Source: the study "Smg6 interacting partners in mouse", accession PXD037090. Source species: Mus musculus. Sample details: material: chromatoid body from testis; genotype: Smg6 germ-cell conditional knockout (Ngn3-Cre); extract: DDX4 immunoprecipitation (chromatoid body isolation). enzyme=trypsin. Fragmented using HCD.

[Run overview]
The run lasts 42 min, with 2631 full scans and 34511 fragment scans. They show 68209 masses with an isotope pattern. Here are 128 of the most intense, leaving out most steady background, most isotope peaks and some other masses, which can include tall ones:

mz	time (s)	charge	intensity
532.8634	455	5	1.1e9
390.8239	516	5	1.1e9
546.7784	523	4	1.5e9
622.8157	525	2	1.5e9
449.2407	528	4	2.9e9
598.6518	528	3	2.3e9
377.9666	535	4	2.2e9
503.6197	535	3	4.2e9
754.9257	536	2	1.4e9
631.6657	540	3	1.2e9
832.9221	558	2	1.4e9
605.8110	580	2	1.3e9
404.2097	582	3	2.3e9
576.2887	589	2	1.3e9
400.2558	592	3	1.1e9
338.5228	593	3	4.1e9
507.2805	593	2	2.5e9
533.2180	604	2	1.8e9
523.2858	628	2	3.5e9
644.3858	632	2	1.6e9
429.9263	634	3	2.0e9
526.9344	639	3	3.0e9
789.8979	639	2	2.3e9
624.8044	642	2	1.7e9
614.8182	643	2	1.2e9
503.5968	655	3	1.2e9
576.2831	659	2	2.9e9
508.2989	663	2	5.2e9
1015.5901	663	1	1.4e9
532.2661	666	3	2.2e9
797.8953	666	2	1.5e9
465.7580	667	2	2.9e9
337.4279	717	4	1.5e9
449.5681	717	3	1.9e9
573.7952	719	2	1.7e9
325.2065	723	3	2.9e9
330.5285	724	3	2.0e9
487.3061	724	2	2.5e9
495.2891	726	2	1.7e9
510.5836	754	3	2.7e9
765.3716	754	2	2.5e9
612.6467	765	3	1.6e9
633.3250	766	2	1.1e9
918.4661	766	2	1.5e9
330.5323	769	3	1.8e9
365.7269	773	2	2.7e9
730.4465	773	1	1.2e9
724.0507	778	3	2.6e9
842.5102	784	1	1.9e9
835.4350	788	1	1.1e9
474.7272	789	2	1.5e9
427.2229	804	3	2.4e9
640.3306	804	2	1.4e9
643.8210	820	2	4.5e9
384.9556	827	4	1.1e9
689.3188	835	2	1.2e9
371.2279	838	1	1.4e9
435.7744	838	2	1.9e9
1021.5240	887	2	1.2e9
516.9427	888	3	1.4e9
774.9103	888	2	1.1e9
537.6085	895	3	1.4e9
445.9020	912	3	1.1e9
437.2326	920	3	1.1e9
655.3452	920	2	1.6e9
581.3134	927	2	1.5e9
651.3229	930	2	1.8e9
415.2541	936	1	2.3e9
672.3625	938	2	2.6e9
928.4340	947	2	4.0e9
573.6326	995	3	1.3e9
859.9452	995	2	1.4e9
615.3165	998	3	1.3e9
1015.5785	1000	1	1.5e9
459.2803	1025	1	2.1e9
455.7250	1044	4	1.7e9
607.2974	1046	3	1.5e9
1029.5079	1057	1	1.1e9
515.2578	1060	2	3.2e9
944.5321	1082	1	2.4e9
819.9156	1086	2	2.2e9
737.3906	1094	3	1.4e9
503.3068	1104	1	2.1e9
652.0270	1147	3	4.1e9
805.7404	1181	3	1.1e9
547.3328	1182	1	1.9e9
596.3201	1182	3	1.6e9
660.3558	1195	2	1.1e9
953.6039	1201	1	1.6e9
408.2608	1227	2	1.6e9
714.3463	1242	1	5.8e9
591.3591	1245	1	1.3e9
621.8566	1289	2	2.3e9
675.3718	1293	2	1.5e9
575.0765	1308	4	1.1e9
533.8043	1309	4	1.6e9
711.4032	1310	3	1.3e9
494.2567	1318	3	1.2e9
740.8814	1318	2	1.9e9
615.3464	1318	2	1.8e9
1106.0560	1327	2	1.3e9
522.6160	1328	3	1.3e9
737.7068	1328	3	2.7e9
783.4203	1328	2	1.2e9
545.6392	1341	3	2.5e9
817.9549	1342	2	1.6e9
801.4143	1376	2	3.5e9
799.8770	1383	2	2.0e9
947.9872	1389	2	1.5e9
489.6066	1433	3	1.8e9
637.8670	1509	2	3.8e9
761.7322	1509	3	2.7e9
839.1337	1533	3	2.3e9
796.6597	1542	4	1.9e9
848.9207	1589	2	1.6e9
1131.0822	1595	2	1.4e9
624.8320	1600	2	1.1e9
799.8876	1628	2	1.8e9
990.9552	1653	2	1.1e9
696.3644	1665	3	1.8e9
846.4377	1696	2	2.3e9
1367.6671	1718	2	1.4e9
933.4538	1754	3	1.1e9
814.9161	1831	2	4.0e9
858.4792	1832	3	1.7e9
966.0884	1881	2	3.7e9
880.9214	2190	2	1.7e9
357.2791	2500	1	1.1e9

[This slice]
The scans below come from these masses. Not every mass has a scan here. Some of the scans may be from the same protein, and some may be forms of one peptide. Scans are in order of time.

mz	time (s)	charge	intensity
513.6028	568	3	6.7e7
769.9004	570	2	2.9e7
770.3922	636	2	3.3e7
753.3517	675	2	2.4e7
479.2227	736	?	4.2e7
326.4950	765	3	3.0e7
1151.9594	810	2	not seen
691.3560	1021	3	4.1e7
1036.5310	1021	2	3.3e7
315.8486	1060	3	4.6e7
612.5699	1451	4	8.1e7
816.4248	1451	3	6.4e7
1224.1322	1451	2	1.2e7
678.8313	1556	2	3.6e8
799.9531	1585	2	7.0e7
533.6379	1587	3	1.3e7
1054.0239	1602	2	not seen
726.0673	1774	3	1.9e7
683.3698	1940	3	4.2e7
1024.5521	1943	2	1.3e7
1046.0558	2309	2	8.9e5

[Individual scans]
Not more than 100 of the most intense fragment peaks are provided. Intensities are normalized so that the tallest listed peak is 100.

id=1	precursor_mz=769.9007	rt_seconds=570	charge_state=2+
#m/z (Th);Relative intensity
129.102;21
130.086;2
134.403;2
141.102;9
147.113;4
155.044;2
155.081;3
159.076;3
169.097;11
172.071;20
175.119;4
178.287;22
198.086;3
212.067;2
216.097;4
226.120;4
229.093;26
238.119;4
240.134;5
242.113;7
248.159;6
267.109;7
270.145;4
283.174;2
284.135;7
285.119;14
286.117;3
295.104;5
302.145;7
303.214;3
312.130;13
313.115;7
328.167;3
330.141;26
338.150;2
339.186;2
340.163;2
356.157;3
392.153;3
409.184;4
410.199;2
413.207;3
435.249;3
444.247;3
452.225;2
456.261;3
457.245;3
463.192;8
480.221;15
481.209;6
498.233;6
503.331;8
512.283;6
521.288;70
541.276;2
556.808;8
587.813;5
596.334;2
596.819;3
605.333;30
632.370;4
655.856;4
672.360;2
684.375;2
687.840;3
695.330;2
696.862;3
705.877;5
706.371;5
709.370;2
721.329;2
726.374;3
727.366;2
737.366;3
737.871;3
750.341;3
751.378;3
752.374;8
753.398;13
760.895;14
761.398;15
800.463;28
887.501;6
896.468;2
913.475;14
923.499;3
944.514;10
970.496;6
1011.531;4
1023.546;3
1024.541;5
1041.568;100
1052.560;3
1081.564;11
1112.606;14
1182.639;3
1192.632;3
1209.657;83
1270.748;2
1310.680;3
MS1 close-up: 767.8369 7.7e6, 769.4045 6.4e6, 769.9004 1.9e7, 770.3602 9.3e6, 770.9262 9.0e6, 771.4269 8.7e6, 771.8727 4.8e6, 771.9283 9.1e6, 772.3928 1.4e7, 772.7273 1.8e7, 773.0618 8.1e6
Suggested sequence: NGGTPAPGSPAESLRK
Est. probability: 0.99
Not ruled out: none close
Source protein: Tudor domain-containing protein 7 (Tdrd7, Q8K1H1)
Fragment assignments: 1041.568 (y10); 1209.657 (y12); 521.288 (y10^2); 605.333 (y12^2); 800.463 (y7); 330.141 (b4); 229.093 (b3); 129.102 (y1-H2O); 172.071 (b2); 761.398 (precursor-H2O^2 isotope); 480.221 (b6-H2O); 760.895 (precursor-H2O^2); 1112.606 (y11); 312.130 (b4-H2O); 169.097 (internal PA); 944.514 (y9); 141.102 (internal PA-CO); 556.808 (y11^2); 503.331 (y4); 302.145 (a4); 242.113 (internal PGS); 313.115 (b4-NH3); 512.283 (y10-H2O^2); 887.501 (y8); 481.209 (b6-NH3); 498.233 (b6); 1024.541 (y10-NH3); 655.856 (y13^2); 270.145 (internal TPA); 632.370 (y5); 216.097 (internal GGT); 147.113 (y1); 226.120 (internal APG); 409.184 (b5-H2O); 159.076 (internal GT); 1192.632 (y12-NH3); 303.214 (y2); 198.086 (internal GGT-H2O); 596.819 (y12-NH3^2); 687.840 (b15-H2O^2); 155.081 (internal PG); 435.249 (y8-H2O^2); 444.247 (y8^2); 155.044 (b2-NH3); 130.086 (y1-NH3); 212.067 (b3-NH3); 721.329 (b9-H2O)

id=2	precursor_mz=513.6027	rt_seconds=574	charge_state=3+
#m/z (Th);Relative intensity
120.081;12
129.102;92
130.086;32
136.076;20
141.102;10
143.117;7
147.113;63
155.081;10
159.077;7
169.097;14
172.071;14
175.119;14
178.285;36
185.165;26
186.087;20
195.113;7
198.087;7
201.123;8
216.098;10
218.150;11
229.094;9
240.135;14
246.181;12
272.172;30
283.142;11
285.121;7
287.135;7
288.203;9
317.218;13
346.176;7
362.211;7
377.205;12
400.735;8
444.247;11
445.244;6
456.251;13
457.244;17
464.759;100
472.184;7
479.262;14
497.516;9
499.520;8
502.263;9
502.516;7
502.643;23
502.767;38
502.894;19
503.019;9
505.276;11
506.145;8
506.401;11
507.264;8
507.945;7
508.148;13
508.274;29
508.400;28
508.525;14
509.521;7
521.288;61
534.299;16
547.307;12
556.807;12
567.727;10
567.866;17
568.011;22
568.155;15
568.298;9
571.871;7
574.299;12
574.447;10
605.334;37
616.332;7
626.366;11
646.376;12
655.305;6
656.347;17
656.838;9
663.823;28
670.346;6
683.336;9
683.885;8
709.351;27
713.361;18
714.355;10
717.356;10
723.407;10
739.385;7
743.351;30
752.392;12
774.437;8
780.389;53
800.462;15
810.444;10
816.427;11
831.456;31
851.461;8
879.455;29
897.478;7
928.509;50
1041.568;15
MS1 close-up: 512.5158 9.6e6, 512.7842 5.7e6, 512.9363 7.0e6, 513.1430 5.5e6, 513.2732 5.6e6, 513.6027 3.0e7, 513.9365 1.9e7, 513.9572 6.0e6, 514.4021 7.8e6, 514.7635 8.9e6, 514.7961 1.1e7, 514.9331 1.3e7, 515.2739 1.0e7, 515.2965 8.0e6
The same neutral mass as scan 1, in a different charge state and at about the same time. The peaks in common include scan 1's b3, y1, y7, y8^2, y10, y10^2, y11^2 and y12^2.
Suggested sequence: NGGTPAPGSPAESLRK
Est. probability: 0.99
Not ruled out: none close
Source protein: Tudor domain-containing protein 7 (Tdrd7, Q8K1H1)
Fragment assignments: 129.102 (y1-H2O); 147.113 (y1); 521.288 (y10^2); 605.334 (y12^2); 130.086 (y1-NH3); 800.462 (y7); 1041.568 (y10); 172.071 (b2); 556.807 (y11^2); 444.247 (y8^2); 229.094 (b3); 400.735 (y7^2)

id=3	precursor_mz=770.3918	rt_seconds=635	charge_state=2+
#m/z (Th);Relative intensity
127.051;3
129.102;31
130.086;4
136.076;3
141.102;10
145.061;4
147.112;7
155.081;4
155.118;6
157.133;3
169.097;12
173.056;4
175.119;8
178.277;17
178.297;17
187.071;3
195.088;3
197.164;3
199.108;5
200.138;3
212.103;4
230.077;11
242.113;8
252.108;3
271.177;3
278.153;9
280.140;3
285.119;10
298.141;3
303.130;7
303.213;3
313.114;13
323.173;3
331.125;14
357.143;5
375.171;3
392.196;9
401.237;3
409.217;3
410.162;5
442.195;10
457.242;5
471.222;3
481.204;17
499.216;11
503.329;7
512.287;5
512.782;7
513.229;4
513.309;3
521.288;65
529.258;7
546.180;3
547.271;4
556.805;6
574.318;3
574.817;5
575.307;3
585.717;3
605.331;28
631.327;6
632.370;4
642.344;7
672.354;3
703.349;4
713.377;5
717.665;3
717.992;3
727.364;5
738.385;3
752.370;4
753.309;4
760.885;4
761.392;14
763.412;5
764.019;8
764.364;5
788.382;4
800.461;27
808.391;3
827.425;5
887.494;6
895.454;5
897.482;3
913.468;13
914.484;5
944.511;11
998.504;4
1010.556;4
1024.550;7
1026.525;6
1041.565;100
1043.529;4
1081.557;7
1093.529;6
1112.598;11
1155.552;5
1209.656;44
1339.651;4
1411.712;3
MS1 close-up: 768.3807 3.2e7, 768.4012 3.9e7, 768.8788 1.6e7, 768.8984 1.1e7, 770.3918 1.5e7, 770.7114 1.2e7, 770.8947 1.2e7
Relative to scan 1, the neutral mass is about 0.98 Da heavier. Recurring here: that scan's y8, y9, y10, y10^2, y11, y11^2, y12 and y12^2. Moved by the same mass: scan 1's b2 to 173.056, b3 to 230.077, b4 to 331.125, b6 to 499.216.
Suggested sequence: N[Deamidated]GGTPAPGSPAESLRK
Est. probability: 0.98
Not ruled out: none close
Source protein: Tudor domain-containing protein 7 (Tdrd7, Q8K1H1)
Fragment assignments: 1041.565 (y10); 521.288 (y10^2); 1209.656 (y12); 129.102 (y1-H2O); 605.331 (y12^2); 800.461 (y7); 481.204 (b6-H2O); 761.392 (precursor-H2O^2); 331.125 (b4); 313.114 (b4-H2O); 169.097 (internal PA); 499.216 (b6); 1112.598 (y11); 944.511 (y9); 230.077 (b3); 141.102 (internal PA-CO); 242.113 (internal PGS); 147.112 (y1); 303.130 (a4); 503.329 (y4); 1024.550 (y10-NH3); 887.494 (y8); 556.805 (y11^2); 410.162 (b5-H2O); 512.287 (y10-H2O^2); 199.108 (internal TP); 155.081 (internal PG); 632.370 (y5); 173.056 (b2); 145.061 (a2); 130.086 (y1-NH3); 471.222 (a6); 298.141 (internal PAE); 303.213 (y2); 323.173 (internal PAPG)

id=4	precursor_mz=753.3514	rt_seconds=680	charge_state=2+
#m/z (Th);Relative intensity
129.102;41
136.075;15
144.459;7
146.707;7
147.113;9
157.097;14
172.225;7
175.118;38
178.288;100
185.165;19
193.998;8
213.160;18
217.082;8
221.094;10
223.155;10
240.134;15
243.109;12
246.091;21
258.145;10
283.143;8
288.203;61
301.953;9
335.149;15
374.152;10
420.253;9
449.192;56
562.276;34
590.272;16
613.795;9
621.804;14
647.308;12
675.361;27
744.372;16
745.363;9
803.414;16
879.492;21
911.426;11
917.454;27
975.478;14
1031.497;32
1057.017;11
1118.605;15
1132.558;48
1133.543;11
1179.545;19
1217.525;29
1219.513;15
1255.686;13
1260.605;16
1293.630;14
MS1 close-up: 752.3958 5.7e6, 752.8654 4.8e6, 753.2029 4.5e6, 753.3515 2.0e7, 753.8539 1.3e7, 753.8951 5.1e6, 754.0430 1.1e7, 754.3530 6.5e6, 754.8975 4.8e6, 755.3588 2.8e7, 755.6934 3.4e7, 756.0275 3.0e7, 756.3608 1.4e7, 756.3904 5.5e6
Suggested sequence: MNQTNNQLINC[Carbamidomethyl]R
Est. probability: 0.99
Not ruled out: none close
Source protein: Alpha-1,3-mannosyl-glycoprotein 4-beta-N-acetylglucosaminyltransferase-like protein MGAT4D (Mgat4d, Q9D4R2)
Fragment assignments: 449.192 (y3); 1132.558 (y9); 175.118 (y1); 562.276 (y4); 1031.497 (y8); 675.361 (y5); 917.454 (y7); 246.091 (b2); 1260.605 (y10); 803.414 (y6); 335.149 (y2); 621.804 (y10-H2O^2); 374.152 (b3)

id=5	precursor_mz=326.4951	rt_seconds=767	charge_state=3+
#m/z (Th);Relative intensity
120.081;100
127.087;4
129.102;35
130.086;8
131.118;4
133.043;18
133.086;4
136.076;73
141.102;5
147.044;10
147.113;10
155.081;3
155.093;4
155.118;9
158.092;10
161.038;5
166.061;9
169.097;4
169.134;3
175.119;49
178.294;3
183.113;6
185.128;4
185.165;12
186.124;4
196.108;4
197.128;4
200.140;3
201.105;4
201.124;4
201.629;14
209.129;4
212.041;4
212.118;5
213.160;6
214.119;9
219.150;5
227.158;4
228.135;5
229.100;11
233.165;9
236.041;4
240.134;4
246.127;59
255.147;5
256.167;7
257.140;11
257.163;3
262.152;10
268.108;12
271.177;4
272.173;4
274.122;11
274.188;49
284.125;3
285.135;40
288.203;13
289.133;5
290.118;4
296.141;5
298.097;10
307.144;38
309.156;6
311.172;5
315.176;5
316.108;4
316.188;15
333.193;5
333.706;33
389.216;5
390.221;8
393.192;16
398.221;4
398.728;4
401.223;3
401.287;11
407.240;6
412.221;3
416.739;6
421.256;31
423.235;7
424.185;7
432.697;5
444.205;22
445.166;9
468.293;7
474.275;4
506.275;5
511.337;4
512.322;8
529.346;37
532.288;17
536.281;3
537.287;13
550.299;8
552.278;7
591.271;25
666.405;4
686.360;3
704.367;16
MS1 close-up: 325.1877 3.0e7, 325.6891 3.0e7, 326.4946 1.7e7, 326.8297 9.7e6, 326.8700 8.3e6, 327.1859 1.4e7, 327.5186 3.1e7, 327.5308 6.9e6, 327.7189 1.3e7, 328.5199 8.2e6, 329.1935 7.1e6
Suggested sequence: IC[Carbamidomethyl]LFHC[Carbamidomethyl]K
Est. probability: 0.99
Not ruled out: none close
Source protein: Tudor domain-containing protein 7 (Tdrd7, Q8K1H1)
Fragment assignments: 120.081 (imm F); 246.127 (a2); 307.144 (y2); 129.102 (y1-H2O); 591.271 (y4); 444.205 (y3); 133.043 (imm C(cam)); 274.122 (b2); 147.113 (y1); 445.166 (internal FHC[Carbamidomethyl]); 130.086 (y1-NH3); 424.185 (y6-NH3^2); 289.133 (y2-H2O); 432.697 (y6^2); 296.141 (y4^2); 398.221 (internal LFH); 290.118 (y2-NH3)

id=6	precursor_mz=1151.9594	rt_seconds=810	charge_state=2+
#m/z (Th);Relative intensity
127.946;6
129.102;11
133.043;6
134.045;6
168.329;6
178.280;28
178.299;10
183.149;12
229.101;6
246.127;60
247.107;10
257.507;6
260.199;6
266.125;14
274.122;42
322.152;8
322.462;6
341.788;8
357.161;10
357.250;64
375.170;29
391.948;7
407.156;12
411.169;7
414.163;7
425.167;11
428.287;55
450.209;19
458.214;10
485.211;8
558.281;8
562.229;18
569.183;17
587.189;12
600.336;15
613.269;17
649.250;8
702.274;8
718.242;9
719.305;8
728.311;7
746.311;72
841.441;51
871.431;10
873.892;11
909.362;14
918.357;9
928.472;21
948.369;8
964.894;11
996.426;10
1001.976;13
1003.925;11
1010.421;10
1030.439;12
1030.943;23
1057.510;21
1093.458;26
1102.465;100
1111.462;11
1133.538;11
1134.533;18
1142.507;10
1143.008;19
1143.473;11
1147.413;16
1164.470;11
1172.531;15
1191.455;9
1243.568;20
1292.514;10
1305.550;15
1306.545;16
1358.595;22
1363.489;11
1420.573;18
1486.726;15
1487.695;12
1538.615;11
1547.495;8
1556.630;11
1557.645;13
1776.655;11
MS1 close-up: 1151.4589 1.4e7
Suggested sequence: C[Carbamidomethyl]LTTNEYDGHTTYPSHQYD selected as M+1
Est. probability: 0.90
Not ruled out: none close
Source protein: Flavin reductase (NADPH) (Blvrb, Q923D2)
Fragment assignments: 746.311 (y6); 246.127 (a2); 274.122 (b2); 375.170 (b3); 1093.458 (y9-H2O); 450.209 (internal PSHQ); 1420.573 (y12); 562.229 (y4); 613.269 (internal PSHQY); 1306.545 (y11 isotope); 1305.550 (y11); 909.362 (y7); 1557.645 (b13 isotope); 407.156 (y3-H2O); 1556.630 (b13); 425.167 (y3); 1111.462 (y9); 1538.615 (b13-H2O); 1010.421 (y8); 357.161 (b3-H2O); 1292.514 (b11); 649.250 (y5); 485.211 (internal YPSH); 322.152 (internal PSH); 719.305 (b6); 702.274 (b6-NH3); 133.043 (a1); 134.045 (y1)

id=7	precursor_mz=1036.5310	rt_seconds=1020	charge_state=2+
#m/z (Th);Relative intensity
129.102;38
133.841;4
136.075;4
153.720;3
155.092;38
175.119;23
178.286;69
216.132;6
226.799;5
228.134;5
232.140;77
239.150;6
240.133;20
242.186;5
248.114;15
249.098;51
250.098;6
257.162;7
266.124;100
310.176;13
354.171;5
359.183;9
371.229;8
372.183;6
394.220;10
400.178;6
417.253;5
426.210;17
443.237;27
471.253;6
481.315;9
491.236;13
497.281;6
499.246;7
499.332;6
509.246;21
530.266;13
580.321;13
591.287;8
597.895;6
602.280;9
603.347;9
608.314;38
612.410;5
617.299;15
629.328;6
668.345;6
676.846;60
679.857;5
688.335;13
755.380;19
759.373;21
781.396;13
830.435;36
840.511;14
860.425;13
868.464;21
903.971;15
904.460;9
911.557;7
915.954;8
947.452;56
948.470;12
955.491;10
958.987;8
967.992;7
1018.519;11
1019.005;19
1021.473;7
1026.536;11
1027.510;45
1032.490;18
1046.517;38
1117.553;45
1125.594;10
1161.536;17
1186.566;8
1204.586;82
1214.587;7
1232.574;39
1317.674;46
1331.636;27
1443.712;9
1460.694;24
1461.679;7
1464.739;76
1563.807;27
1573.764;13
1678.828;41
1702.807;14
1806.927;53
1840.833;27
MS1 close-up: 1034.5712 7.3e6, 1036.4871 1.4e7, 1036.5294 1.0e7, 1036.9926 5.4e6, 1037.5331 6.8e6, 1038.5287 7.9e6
Suggested sequence: HQKDVFLSAVSTAASSPGNR
Est. probability: 0.99
Not ruled out: none close
Source protein: Tudor domain-containing protein 7 (Tdrd7, Q8K1H1)
Fragment assignments: 266.124 (b2); 1204.586 (y13); 1464.739 (y15); 947.452 (y10); 1806.927 (y18); 249.098 (b2-NH3); 1317.674 (y14); 1027.510 (precursor-H2O^2); 1117.553 (y12); 1678.828 (y17); 1046.517 (y11); 608.314 (b5); 443.237 (y4); 1563.807 (y16); 175.119 (y1); 509.246 (b4); 759.373 (y8); 868.464 (b7); 755.380 (b6); 426.210 (y4-NH3); 617.299 (y6); 903.971 (y18^2); 248.114 (b2-H2O); 530.266 (y5); 491.236 (b4-H2O); 860.425 (y9); 688.335 (y7); 580.321 (a5); 1026.536 (b9); 1125.594 (b10); 955.491 (b8); 394.220 (b3); 591.287 (b5-NH3); 958.987 (y19-H2O^2); 1186.566 (y13-H2O); 371.229 (internal LSAV); 257.162 (internal QK); 967.992 (y19^2); 471.253 (internal QKDV)

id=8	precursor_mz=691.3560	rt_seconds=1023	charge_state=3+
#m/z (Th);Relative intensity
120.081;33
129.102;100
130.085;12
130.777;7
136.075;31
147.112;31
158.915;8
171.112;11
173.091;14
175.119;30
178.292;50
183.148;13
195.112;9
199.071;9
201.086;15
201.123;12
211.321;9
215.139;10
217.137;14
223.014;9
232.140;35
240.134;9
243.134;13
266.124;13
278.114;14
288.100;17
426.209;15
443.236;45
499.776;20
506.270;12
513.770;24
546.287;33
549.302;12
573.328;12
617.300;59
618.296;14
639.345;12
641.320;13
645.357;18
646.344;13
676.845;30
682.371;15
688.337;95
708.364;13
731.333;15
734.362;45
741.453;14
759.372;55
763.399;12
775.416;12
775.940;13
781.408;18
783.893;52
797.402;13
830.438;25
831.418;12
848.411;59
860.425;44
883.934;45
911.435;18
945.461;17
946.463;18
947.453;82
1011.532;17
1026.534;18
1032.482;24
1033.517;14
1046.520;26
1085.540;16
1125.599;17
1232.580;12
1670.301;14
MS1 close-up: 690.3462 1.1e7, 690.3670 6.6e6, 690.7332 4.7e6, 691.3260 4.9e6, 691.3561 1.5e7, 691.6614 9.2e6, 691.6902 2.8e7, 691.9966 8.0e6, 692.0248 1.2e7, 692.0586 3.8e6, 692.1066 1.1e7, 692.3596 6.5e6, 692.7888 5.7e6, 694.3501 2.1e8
The same neutral mass as scan 7, in a different charge state and at about the same time. The peaks in common include scan 7's y1, y4, y6, y7, y8, y9, y10 and y11.
Suggested sequence: HQKDVFLSAVSTAASSPGNR
Est. probability: 0.90
Not ruled out: none close
Source protein: Tudor domain-containing protein 7 (Tdrd7, Q8K1H1)
Fragment assignments: 688.337 (y7); 947.453 (y10); 617.300 (y6); 759.372 (y8); 883.934 (b18-NH3^2); 443.236 (y4); 860.425 (y9); 120.081 (imm F); 175.119 (y1); 1046.520 (y11); 513.770 (b9^2); 1026.534 (b9); 1125.599 (b10); 426.209 (y4-NH3); 266.124 (b2)

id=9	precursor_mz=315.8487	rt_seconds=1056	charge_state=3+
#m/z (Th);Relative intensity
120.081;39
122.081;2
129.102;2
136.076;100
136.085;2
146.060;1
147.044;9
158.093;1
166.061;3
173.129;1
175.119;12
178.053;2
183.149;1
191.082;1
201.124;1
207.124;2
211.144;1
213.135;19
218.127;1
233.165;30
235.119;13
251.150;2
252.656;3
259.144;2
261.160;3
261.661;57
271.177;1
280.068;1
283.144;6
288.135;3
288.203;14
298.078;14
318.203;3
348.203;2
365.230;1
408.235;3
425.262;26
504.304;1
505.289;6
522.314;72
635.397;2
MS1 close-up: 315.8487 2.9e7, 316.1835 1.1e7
Suggested sequence: YFLPHLR
Est. probability: 0.99
Not ruled out: none close
Source protein: Alpha-1,3-mannosyl-glycoprotein 4-beta-N-acetylglucosaminyltransferase-like protein MGAT4D (Mgat4d, Q9D4R2)
Fragment assignments: 136.076 (imm Y); 522.314 (y4); 261.661 (y4^2); 120.081 (imm F); 233.165 (internal FL-CO); 425.262 (y3); 213.135 (y3^2); 288.203 (y2); 235.119 (internal PH); 175.119 (y1); 283.144 (a2); 505.289 (y4-NH3); 318.203 (y5^2); 261.160 (internal FL); 408.235 (y3-NH3); 207.124 (internal PH-CO); 635.397 (y5); 251.150 (internal HL); 348.203 (internal LPH); 271.177 (y2-NH3); 183.149 (internal LP-CO); 211.144 (internal LP); 158.093 (y1-NH3); 504.304 (y4-H2O)

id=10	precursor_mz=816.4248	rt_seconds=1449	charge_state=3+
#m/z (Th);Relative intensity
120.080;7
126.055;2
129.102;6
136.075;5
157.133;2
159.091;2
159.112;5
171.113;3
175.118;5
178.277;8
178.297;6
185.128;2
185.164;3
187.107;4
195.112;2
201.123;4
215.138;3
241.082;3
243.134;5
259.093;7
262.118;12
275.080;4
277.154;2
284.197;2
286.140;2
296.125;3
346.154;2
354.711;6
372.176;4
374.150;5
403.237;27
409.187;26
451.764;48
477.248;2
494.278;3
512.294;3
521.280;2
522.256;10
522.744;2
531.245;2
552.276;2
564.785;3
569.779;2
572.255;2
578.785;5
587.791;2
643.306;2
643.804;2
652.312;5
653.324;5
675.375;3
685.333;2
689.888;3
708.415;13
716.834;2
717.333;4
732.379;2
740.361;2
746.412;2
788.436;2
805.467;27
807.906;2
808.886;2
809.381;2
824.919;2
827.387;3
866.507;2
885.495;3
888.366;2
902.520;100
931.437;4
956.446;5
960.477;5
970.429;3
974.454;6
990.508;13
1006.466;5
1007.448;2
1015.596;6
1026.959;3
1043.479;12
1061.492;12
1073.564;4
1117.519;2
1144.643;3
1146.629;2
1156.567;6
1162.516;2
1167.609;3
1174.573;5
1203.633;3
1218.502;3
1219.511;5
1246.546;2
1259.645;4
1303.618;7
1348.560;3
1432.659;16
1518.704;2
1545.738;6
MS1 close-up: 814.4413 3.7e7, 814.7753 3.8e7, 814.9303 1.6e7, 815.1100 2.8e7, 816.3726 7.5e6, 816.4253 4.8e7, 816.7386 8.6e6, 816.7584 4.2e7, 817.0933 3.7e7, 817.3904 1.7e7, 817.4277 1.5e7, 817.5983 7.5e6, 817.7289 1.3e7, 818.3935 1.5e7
Suggested sequence: SVLDHTSSFSLEELPPPVHLSR
Est. probability: 0.99
Not ruled out: none close
Source protein: Tudor domain-containing protein 7 (Tdrd7, Q8K1H1)
Fragment assignments: 902.520 (y8); 451.764 (y8^2); 805.467 (y7); 403.237 (y7^2); 1432.659 (b13); 708.415 (y6); 1061.492 (b10); 1043.479 (b10-H2O); 259.093 (internal EE); 120.080 (imm F); 1303.618 (b12); 1156.567 (b11-H2O); 1545.738 (b14); 974.454 (b9); 354.711 (y6^2); 1015.596 (y9); 652.312 (b12^2); 956.446 (b9-H2O); 243.134 (internal LE); 1174.573 (b11); 175.118 (y1); 578.785 (b11-H2O^2); 653.324 (b6); 159.112 (a2); 187.107 (b2); 372.176 (internal LEE); 201.123 (internal SL); 827.387 (b8); 885.495 (y8-NH3); 241.082 (internal EE-H2O); 494.278 (y4-H2O); 215.138 (internal LE-CO); 1144.643 (y10); 512.294 (y4); 740.361 (b7); 809.381 (b8-H2O); 552.276 (b5); 195.112 (internal PP); 531.245 (b10^2); 643.804 (b12-H2O^2 isotope); 587.791 (b11^2); 643.306 (b12-H2O^2); 788.436 (y7-NH3); 716.834 (b13^2)

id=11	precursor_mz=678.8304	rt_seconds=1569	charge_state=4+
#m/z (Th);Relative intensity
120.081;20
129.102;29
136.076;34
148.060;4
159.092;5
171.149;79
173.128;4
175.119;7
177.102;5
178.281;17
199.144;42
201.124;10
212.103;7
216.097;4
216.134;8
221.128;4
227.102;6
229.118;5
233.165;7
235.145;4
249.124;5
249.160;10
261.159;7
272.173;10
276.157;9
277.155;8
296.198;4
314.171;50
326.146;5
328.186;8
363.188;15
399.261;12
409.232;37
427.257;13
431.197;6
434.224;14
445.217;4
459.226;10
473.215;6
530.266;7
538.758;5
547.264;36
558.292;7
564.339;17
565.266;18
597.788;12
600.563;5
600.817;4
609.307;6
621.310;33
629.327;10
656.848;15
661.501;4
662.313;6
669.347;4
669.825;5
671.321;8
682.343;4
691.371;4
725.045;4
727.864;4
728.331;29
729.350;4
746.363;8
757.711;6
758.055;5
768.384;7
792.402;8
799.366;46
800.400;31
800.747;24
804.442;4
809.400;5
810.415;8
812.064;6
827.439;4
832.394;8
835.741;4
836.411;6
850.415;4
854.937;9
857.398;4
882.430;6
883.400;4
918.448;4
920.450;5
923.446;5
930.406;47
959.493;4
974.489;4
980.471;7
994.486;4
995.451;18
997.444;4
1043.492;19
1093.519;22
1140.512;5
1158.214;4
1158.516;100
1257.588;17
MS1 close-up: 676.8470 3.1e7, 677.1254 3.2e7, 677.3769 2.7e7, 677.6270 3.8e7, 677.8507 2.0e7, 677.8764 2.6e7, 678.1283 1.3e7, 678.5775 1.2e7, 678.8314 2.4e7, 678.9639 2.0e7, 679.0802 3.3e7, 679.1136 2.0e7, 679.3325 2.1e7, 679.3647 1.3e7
Suggested sequence: MDETKGVAYVYLFTPNNFPDPHR selected as M+1
Est. probability: 0.99
Not ruled out: none close
Source protein: Tudor domain-containing protein 7 (Tdrd7, Q8K1H1)
Fragment assignments: 409.232 (y3); 547.264 (y9^2); 136.076 (imm Y); 621.310 (y5); 800.400 (y13-H2O^2); 1093.519 (y9); 120.081 (imm F); 995.451 (b9); 1257.588 (b11); 597.788 (y10^2); 832.394 (b8); 671.321 (y11^2); 175.119 (y1); 768.384 (y6); 662.313 (y11-H2O^2); 473.215 (internal PNNF); 882.430 (y7); 538.758 (b10-H2O^2); 326.146 (internal PNN); 809.400 (y13^2); 727.864 (y12^2); 850.415 (y14-NH3^2)

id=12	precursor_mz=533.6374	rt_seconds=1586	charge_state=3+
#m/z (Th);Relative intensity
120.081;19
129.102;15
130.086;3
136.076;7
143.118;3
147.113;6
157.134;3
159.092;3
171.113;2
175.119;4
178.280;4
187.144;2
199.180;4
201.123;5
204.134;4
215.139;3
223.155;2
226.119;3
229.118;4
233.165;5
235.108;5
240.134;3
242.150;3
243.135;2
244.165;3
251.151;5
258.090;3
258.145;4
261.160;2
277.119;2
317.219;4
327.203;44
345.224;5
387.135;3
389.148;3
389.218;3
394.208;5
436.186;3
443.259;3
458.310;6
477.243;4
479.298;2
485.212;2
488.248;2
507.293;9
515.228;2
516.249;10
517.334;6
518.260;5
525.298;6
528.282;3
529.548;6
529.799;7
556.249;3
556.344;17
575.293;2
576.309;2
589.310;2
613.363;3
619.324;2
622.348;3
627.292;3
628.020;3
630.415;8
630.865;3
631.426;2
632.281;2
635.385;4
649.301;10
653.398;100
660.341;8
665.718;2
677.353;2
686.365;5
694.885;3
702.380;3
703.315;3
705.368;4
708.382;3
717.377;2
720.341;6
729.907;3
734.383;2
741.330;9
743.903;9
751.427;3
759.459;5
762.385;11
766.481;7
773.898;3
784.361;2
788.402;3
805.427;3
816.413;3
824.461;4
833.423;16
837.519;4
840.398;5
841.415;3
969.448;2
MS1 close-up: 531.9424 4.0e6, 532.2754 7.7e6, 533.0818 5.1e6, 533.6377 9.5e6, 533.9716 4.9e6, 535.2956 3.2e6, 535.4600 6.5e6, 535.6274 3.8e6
Suggested sequence: FLQEMLAIPPQAIK
Est. probability: 0.99
Not ruled out: none close
Source protein: Tudor domain-containing protein 7 (Tdrd7, Q8K1H1)
Fragment assignments: 653.398 (y6); 327.203 (y6^2); 120.081 (imm F); 556.344 (y5); 833.423 (b7); 129.102 (y1-H2O); 762.385 (b6); 649.301 (b5); 507.293 (internal PPQAI); 766.481 (y7); 147.113 (y1); 394.208 (internal PPQA); 233.165 (a2); 518.260 (b4); 837.519 (y8); 805.427 (a7); 389.218 (b3); 226.119 (internal PQ); 130.086 (y1-NH3); 242.150 (internal LQ); 389.148 (internal QEM); 261.160 (b2); 632.281 (b5-NH3)
Probably mixed in: DFNHINVELSLLGK (3+, m/z 533.62): 204.134 (y2); 317.219 (y3); 517.334 (y5); 627.292 (b5); 630.415 (y6); 741.330 (b6); 759.459 (y7); 840.398 (b7); 969.448 (b8)

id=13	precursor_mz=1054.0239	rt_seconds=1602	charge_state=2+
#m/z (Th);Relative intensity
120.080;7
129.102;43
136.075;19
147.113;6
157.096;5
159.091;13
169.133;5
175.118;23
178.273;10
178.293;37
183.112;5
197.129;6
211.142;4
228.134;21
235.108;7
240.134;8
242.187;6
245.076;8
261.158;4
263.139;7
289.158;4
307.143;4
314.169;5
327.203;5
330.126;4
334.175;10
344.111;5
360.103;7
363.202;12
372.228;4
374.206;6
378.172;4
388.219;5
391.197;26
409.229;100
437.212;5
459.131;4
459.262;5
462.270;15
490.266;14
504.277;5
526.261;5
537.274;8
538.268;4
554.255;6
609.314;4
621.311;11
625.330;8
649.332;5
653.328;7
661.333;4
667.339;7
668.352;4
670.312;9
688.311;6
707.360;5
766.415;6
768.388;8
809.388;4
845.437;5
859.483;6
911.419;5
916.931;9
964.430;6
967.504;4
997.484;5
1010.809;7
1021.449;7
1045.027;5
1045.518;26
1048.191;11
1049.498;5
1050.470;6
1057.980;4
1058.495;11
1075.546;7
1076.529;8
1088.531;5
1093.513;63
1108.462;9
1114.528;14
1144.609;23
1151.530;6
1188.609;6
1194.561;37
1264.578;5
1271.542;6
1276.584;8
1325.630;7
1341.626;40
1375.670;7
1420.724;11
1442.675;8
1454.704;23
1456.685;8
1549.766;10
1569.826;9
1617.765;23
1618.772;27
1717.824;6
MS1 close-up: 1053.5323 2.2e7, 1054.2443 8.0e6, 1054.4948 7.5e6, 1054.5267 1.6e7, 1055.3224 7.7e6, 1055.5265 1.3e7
Suggested sequence: GVAYVYLFTPNNFPDPHR
Est. probability: 0.99
Not ruled out: none close
Source protein: Tudor domain-containing protein 7 (Tdrd7, Q8K1H1)
Fragment assignments: 409.229 (y3); 1093.513 (y9); 129.102 (a2); 1341.626 (y11); 1194.561 (y10); 1618.772 (y13 isotope); 391.197 (b4); 1045.518 (precursor-NH3^2); 175.118 (y1); 1454.704 (y12); 1617.765 (y13); 228.134 (b3); 136.075 (imm Y); 462.270 (a5); 490.266 (b5); 363.202 (a4); 621.311 (y5); 334.175 (internal VAY); 768.388 (y6); 625.330 (a6); 263.139 (internal YV); 120.080 (imm F); 235.108 (internal AY); 653.328 (b6); 766.415 (b7); 1045.027 (precursor-H2O^2); 157.096 (b2); 459.262 (internal LFTP); 261.158 (internal LF); 809.388 (y13^2)
Probably mixed in: EATEKEFEPLLNWMKDK (2+, m/z 1054.52): 147.113 (y1); 688.311 (b6); 1144.609 (y9); 1420.724 (y11); 1549.766 (y12)

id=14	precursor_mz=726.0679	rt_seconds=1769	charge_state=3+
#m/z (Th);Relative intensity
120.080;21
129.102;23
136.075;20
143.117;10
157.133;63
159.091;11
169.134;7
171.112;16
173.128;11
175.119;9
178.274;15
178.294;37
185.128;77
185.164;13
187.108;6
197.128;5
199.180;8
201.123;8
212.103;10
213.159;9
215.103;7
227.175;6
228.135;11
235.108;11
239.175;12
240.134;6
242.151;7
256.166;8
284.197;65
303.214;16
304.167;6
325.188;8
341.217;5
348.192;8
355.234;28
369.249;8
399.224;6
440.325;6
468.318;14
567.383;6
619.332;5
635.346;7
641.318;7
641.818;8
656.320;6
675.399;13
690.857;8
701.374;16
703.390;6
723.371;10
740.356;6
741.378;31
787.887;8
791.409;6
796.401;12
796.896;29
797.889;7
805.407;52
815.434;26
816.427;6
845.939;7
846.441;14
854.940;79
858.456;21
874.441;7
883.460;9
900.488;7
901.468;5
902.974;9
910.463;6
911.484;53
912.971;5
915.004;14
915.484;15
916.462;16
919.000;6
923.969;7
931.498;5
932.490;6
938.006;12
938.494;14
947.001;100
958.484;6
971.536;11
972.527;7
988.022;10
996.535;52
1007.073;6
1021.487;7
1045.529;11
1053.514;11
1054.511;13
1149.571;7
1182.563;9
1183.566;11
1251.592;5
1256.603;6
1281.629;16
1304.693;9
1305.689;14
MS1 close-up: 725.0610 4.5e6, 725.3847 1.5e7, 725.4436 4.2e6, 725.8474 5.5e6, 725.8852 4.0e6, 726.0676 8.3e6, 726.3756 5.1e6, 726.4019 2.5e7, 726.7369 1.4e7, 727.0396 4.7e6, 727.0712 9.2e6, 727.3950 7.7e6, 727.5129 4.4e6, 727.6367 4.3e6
Suggested sequence: ALVALVQTVVEHTNPWDRK
Est. probability: 0.99
Not ruled out: none close
Source protein: Tudor domain-containing protein 7 (Tdrd7, Q8K1H1)
Fragment assignments: 947.001 (y16^2); 854.940 (y14^2); 185.128 (b2); 284.197 (b3); 157.133 (a2); 911.484 (y15^2); 996.535 (y17^2); 805.407 (y13^2); 741.378 (y12^2); 796.896 (y13-NH3^2); 355.234 (b4); 129.102 (y1-H2O); 701.374 (y5); 303.214 (y2); 1281.629 (y10); 171.112 (internal VA); 916.462 (y7); 938.494 (y16-NH3^2); 468.318 (b5); 185.164 (internal LV-CO); 1054.511 (y8 isotope); 796.401 (y13-H2O^2); 1053.514 (y8); 159.091 (imm W); 1183.566 (y9 isotope); 173.128 (internal TV-CO); 228.135 (internal VQ); 988.022 (y17-NH3^2); 212.103 (internal NP); 143.117 (internal VA-CO); 213.159 (internal LV); 1182.563 (y9); 902.974 (y15-NH3^2); 201.123 (internal TV); 690.857 (y11^2); 641.818 (y10^2 isotope); 845.939 (y14-H2O^2); 641.318 (y10^2); 567.383 (b6); 440.325 (a5); 341.217 (internal LVQ)

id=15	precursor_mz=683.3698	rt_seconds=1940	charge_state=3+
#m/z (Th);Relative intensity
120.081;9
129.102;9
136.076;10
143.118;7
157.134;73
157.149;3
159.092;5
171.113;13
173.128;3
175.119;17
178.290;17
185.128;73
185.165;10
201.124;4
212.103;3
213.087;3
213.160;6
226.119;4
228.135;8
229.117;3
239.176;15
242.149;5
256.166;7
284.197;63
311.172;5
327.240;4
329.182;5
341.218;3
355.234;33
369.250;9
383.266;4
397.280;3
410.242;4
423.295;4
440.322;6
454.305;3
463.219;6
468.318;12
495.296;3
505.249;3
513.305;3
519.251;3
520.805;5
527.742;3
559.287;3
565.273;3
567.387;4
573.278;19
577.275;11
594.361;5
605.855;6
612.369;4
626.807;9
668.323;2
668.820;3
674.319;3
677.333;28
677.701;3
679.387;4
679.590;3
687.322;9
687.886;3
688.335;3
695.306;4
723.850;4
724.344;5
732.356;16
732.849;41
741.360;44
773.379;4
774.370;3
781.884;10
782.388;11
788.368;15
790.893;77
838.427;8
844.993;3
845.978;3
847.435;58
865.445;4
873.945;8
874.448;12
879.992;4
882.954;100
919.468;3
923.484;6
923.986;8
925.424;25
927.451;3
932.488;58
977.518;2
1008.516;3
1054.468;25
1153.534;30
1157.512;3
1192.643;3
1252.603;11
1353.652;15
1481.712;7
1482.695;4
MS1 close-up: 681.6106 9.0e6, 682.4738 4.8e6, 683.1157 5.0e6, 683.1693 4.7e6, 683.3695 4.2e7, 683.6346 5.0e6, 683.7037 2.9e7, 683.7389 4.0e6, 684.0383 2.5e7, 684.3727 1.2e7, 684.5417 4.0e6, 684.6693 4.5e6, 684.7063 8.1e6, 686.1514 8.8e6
Relative to scan 14, this peptide measures about 128.09 Da lighter. The peaks in common include scan 14's b2, b3, b4, b5 and b6. Shifted by that mass: that scan's y2 to 175.119 (y1 here), y5 to 573.278 (y4 here), y7 to 788.368 (y6 here), y8 to 925.424 (y7 here), y9 to 1054.468 (y8 here).
Suggested sequence: ALVALVQTVVEHTNPWDR
Est. probability: 0.99
Not ruled out: none close
Source protein: Tudor domain-containing protein 7 (Tdrd7, Q8K1H1)
Fragment assignments: 882.954 (y15^2); 790.893 (y13^2); 157.134 (a2); 185.128 (b2); 284.197 (b3); 847.435 (y14^2); 932.488 (y16^2); 741.360 (y12^2); 732.849 (y12-NH3^2); 355.234 (b4); 1153.534 (y9); 677.333 (y11^2); 1054.468 (y8); 925.424 (y7); 573.278 (y4); 175.119 (y1); 732.356 (y12-H2O^2); 788.368 (y6); 1353.652 (y11); 171.113 (internal VA); 468.318 (b5); 874.448 (y15-NH3^2); 1252.603 (y10); 782.388 (y13-NH3^2); 577.275 (y9^2); 185.165 (internal LV-CO); 781.884 (y13-H2O^2); 687.322 (y5); 626.807 (y10^2); 923.986 (y16-H2O^2 isotope); 873.945 (y15-H2O^2); 838.427 (y14-H2O^2); 228.135 (internal VQ); 143.118 (internal VA-CO); 1481.712 (y12); 463.219 (y7^2); 440.322 (a5); 923.484 (y16-H2O^2); 213.160 (internal LV); 311.172 (internal VQT-H2O); 329.182 (internal VQT); 159.092 (imm W); 327.240 (a4); 383.266 (internal VALV); 567.387 (b6); 201.124 (internal TV); 397.280 (internal LVAL); 668.820 (y11-NH3^2); 229.117 (internal VE); 212.103 (internal NP); 341.218 (internal LVQ); 173.128 (internal TV-CO); 527.742 (y8^2); 668.323 (y11-H2O^2)

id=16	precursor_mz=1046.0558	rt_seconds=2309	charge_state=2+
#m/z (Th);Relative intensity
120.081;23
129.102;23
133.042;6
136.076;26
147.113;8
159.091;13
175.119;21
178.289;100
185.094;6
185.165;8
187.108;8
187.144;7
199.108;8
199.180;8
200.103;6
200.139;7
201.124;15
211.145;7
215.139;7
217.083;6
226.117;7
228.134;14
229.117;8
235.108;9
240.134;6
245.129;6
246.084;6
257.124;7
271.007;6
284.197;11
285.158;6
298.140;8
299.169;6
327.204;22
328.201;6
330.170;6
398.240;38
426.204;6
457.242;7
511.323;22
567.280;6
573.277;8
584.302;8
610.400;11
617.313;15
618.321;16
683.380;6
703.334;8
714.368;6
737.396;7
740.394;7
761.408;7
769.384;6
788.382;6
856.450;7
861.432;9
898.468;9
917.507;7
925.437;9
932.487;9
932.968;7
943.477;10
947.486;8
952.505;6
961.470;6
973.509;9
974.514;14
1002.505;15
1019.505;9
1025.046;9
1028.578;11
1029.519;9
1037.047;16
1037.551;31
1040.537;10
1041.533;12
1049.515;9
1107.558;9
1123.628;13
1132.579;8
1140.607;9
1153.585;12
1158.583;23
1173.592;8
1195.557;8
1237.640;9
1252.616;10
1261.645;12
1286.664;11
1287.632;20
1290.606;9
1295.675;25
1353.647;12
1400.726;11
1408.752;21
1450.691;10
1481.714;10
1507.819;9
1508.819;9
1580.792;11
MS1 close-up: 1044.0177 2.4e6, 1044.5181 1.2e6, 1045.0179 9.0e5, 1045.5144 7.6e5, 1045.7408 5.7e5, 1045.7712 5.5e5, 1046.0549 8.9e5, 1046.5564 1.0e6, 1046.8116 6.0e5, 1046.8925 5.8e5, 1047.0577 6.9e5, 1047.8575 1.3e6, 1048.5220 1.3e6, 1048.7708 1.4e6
Compared with scan 15, this peptide measures about 43.01 Da heavier. The peaks in common include that scan's y1, y4, y6, y7, y10, y11, y12 and y16^2. Moved by the same mass: that scan's b2 to 228.134, b3 to 327.204, b4 to 398.240, b5 to 511.323, b6 to 610.400.
Suggested sequence: [Carbamyl]-ALVALVQTVVEHTNPWDR
Est. probability: 0.90
Not ruled out: none close
Source protein: Tudor domain-containing protein 7 (Tdrd7, Q8K1H1)
Fragment assignments: 398.240 (b4); 1037.551 (precursor-NH3^2); 327.204 (b3); 511.323 (b5); 175.119 (y1); 1037.047 (precursor-H2O^2); 228.134 (b2); 159.091 (imm W); 1353.647 (y11); 1580.792 (y13); 610.400 (b6); 284.197 (internal LVA); 1481.714 (y12); 1252.616 (y10); 932.487 (y16^2); 925.437 (y7); 573.277 (y4); 200.139 (a2); 788.382 (y6)

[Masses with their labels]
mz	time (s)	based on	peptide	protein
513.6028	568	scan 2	NGGTPAPGSPAESLRK	Tdrd7
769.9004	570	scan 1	NGGTPAPGSPAESLRK	Tdrd7
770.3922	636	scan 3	N[Deamidated]GGTPAPGSPAESLRK	Tdrd7
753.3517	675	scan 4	MNQTNNQLINC[Carbamidomethyl]R	Mgat4d
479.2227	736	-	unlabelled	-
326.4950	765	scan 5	IC[Carbamidomethyl]LFHC[Carbamidomethyl]K	Tdrd7
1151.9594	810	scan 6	C[Carbamidomethyl]LTTNEYDGHTTYPSHQYD selected as M+1	Blvrb
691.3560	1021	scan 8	HQKDVFLSAVSTAASSPGNR	Tdrd7
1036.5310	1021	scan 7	HQKDVFLSAVSTAASSPGNR	Tdrd7
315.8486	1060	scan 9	YFLPHLR	Mgat4d
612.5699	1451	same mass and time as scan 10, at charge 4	SVLDHTSSFSLEELPPPVHLSR	Tdrd7
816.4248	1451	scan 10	SVLDHTSSFSLEELPPPVHLSR	Tdrd7
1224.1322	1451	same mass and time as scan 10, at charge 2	SVLDHTSSFSLEELPPPVHLSR	Tdrd7
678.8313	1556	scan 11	MDETKGVAYVYLFTPNNFPDPHR selected as M+1	Tdrd7
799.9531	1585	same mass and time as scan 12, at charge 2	FLQEMLAIPPQAIK	Tdrd7
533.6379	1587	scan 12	FLQEMLAIPPQAIK	Tdrd7
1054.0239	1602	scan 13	GVAYVYLFTPNNFPDPHR	Tdrd7
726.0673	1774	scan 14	ALVALVQTVVEHTNPWDRK	Tdrd7
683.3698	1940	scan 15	ALVALVQTVVEHTNPWDR	Tdrd7
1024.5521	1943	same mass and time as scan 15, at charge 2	ALVALVQTVVEHTNPWDR	Tdrd7
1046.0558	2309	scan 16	[Carbamyl]-ALVALVQTVVEHTNPWDR	Tdrd7

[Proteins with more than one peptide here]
- Scans 1, 2, 3, 5, 7, 8, 10, 11, 12, 13, 14, 15 and 16: 9 peptides of Tudor domain-containing protein 7 (Tdrd7, Q8K1H1). These scans cover residues 697-703, 745-758, 796-818, 832-867, 876-897 and 1036-1054 of its 1086 residues.
- Scans 4 and 9: 2 peptides of Alpha-1,3-mannosyl-glycoprotein 4-beta-N-acetylglucosaminyltransferase-like protein MGAT4D (Mgat4d, Q9D4R2). These scans cover residues 28-39 and 107-113 of its 373 residues.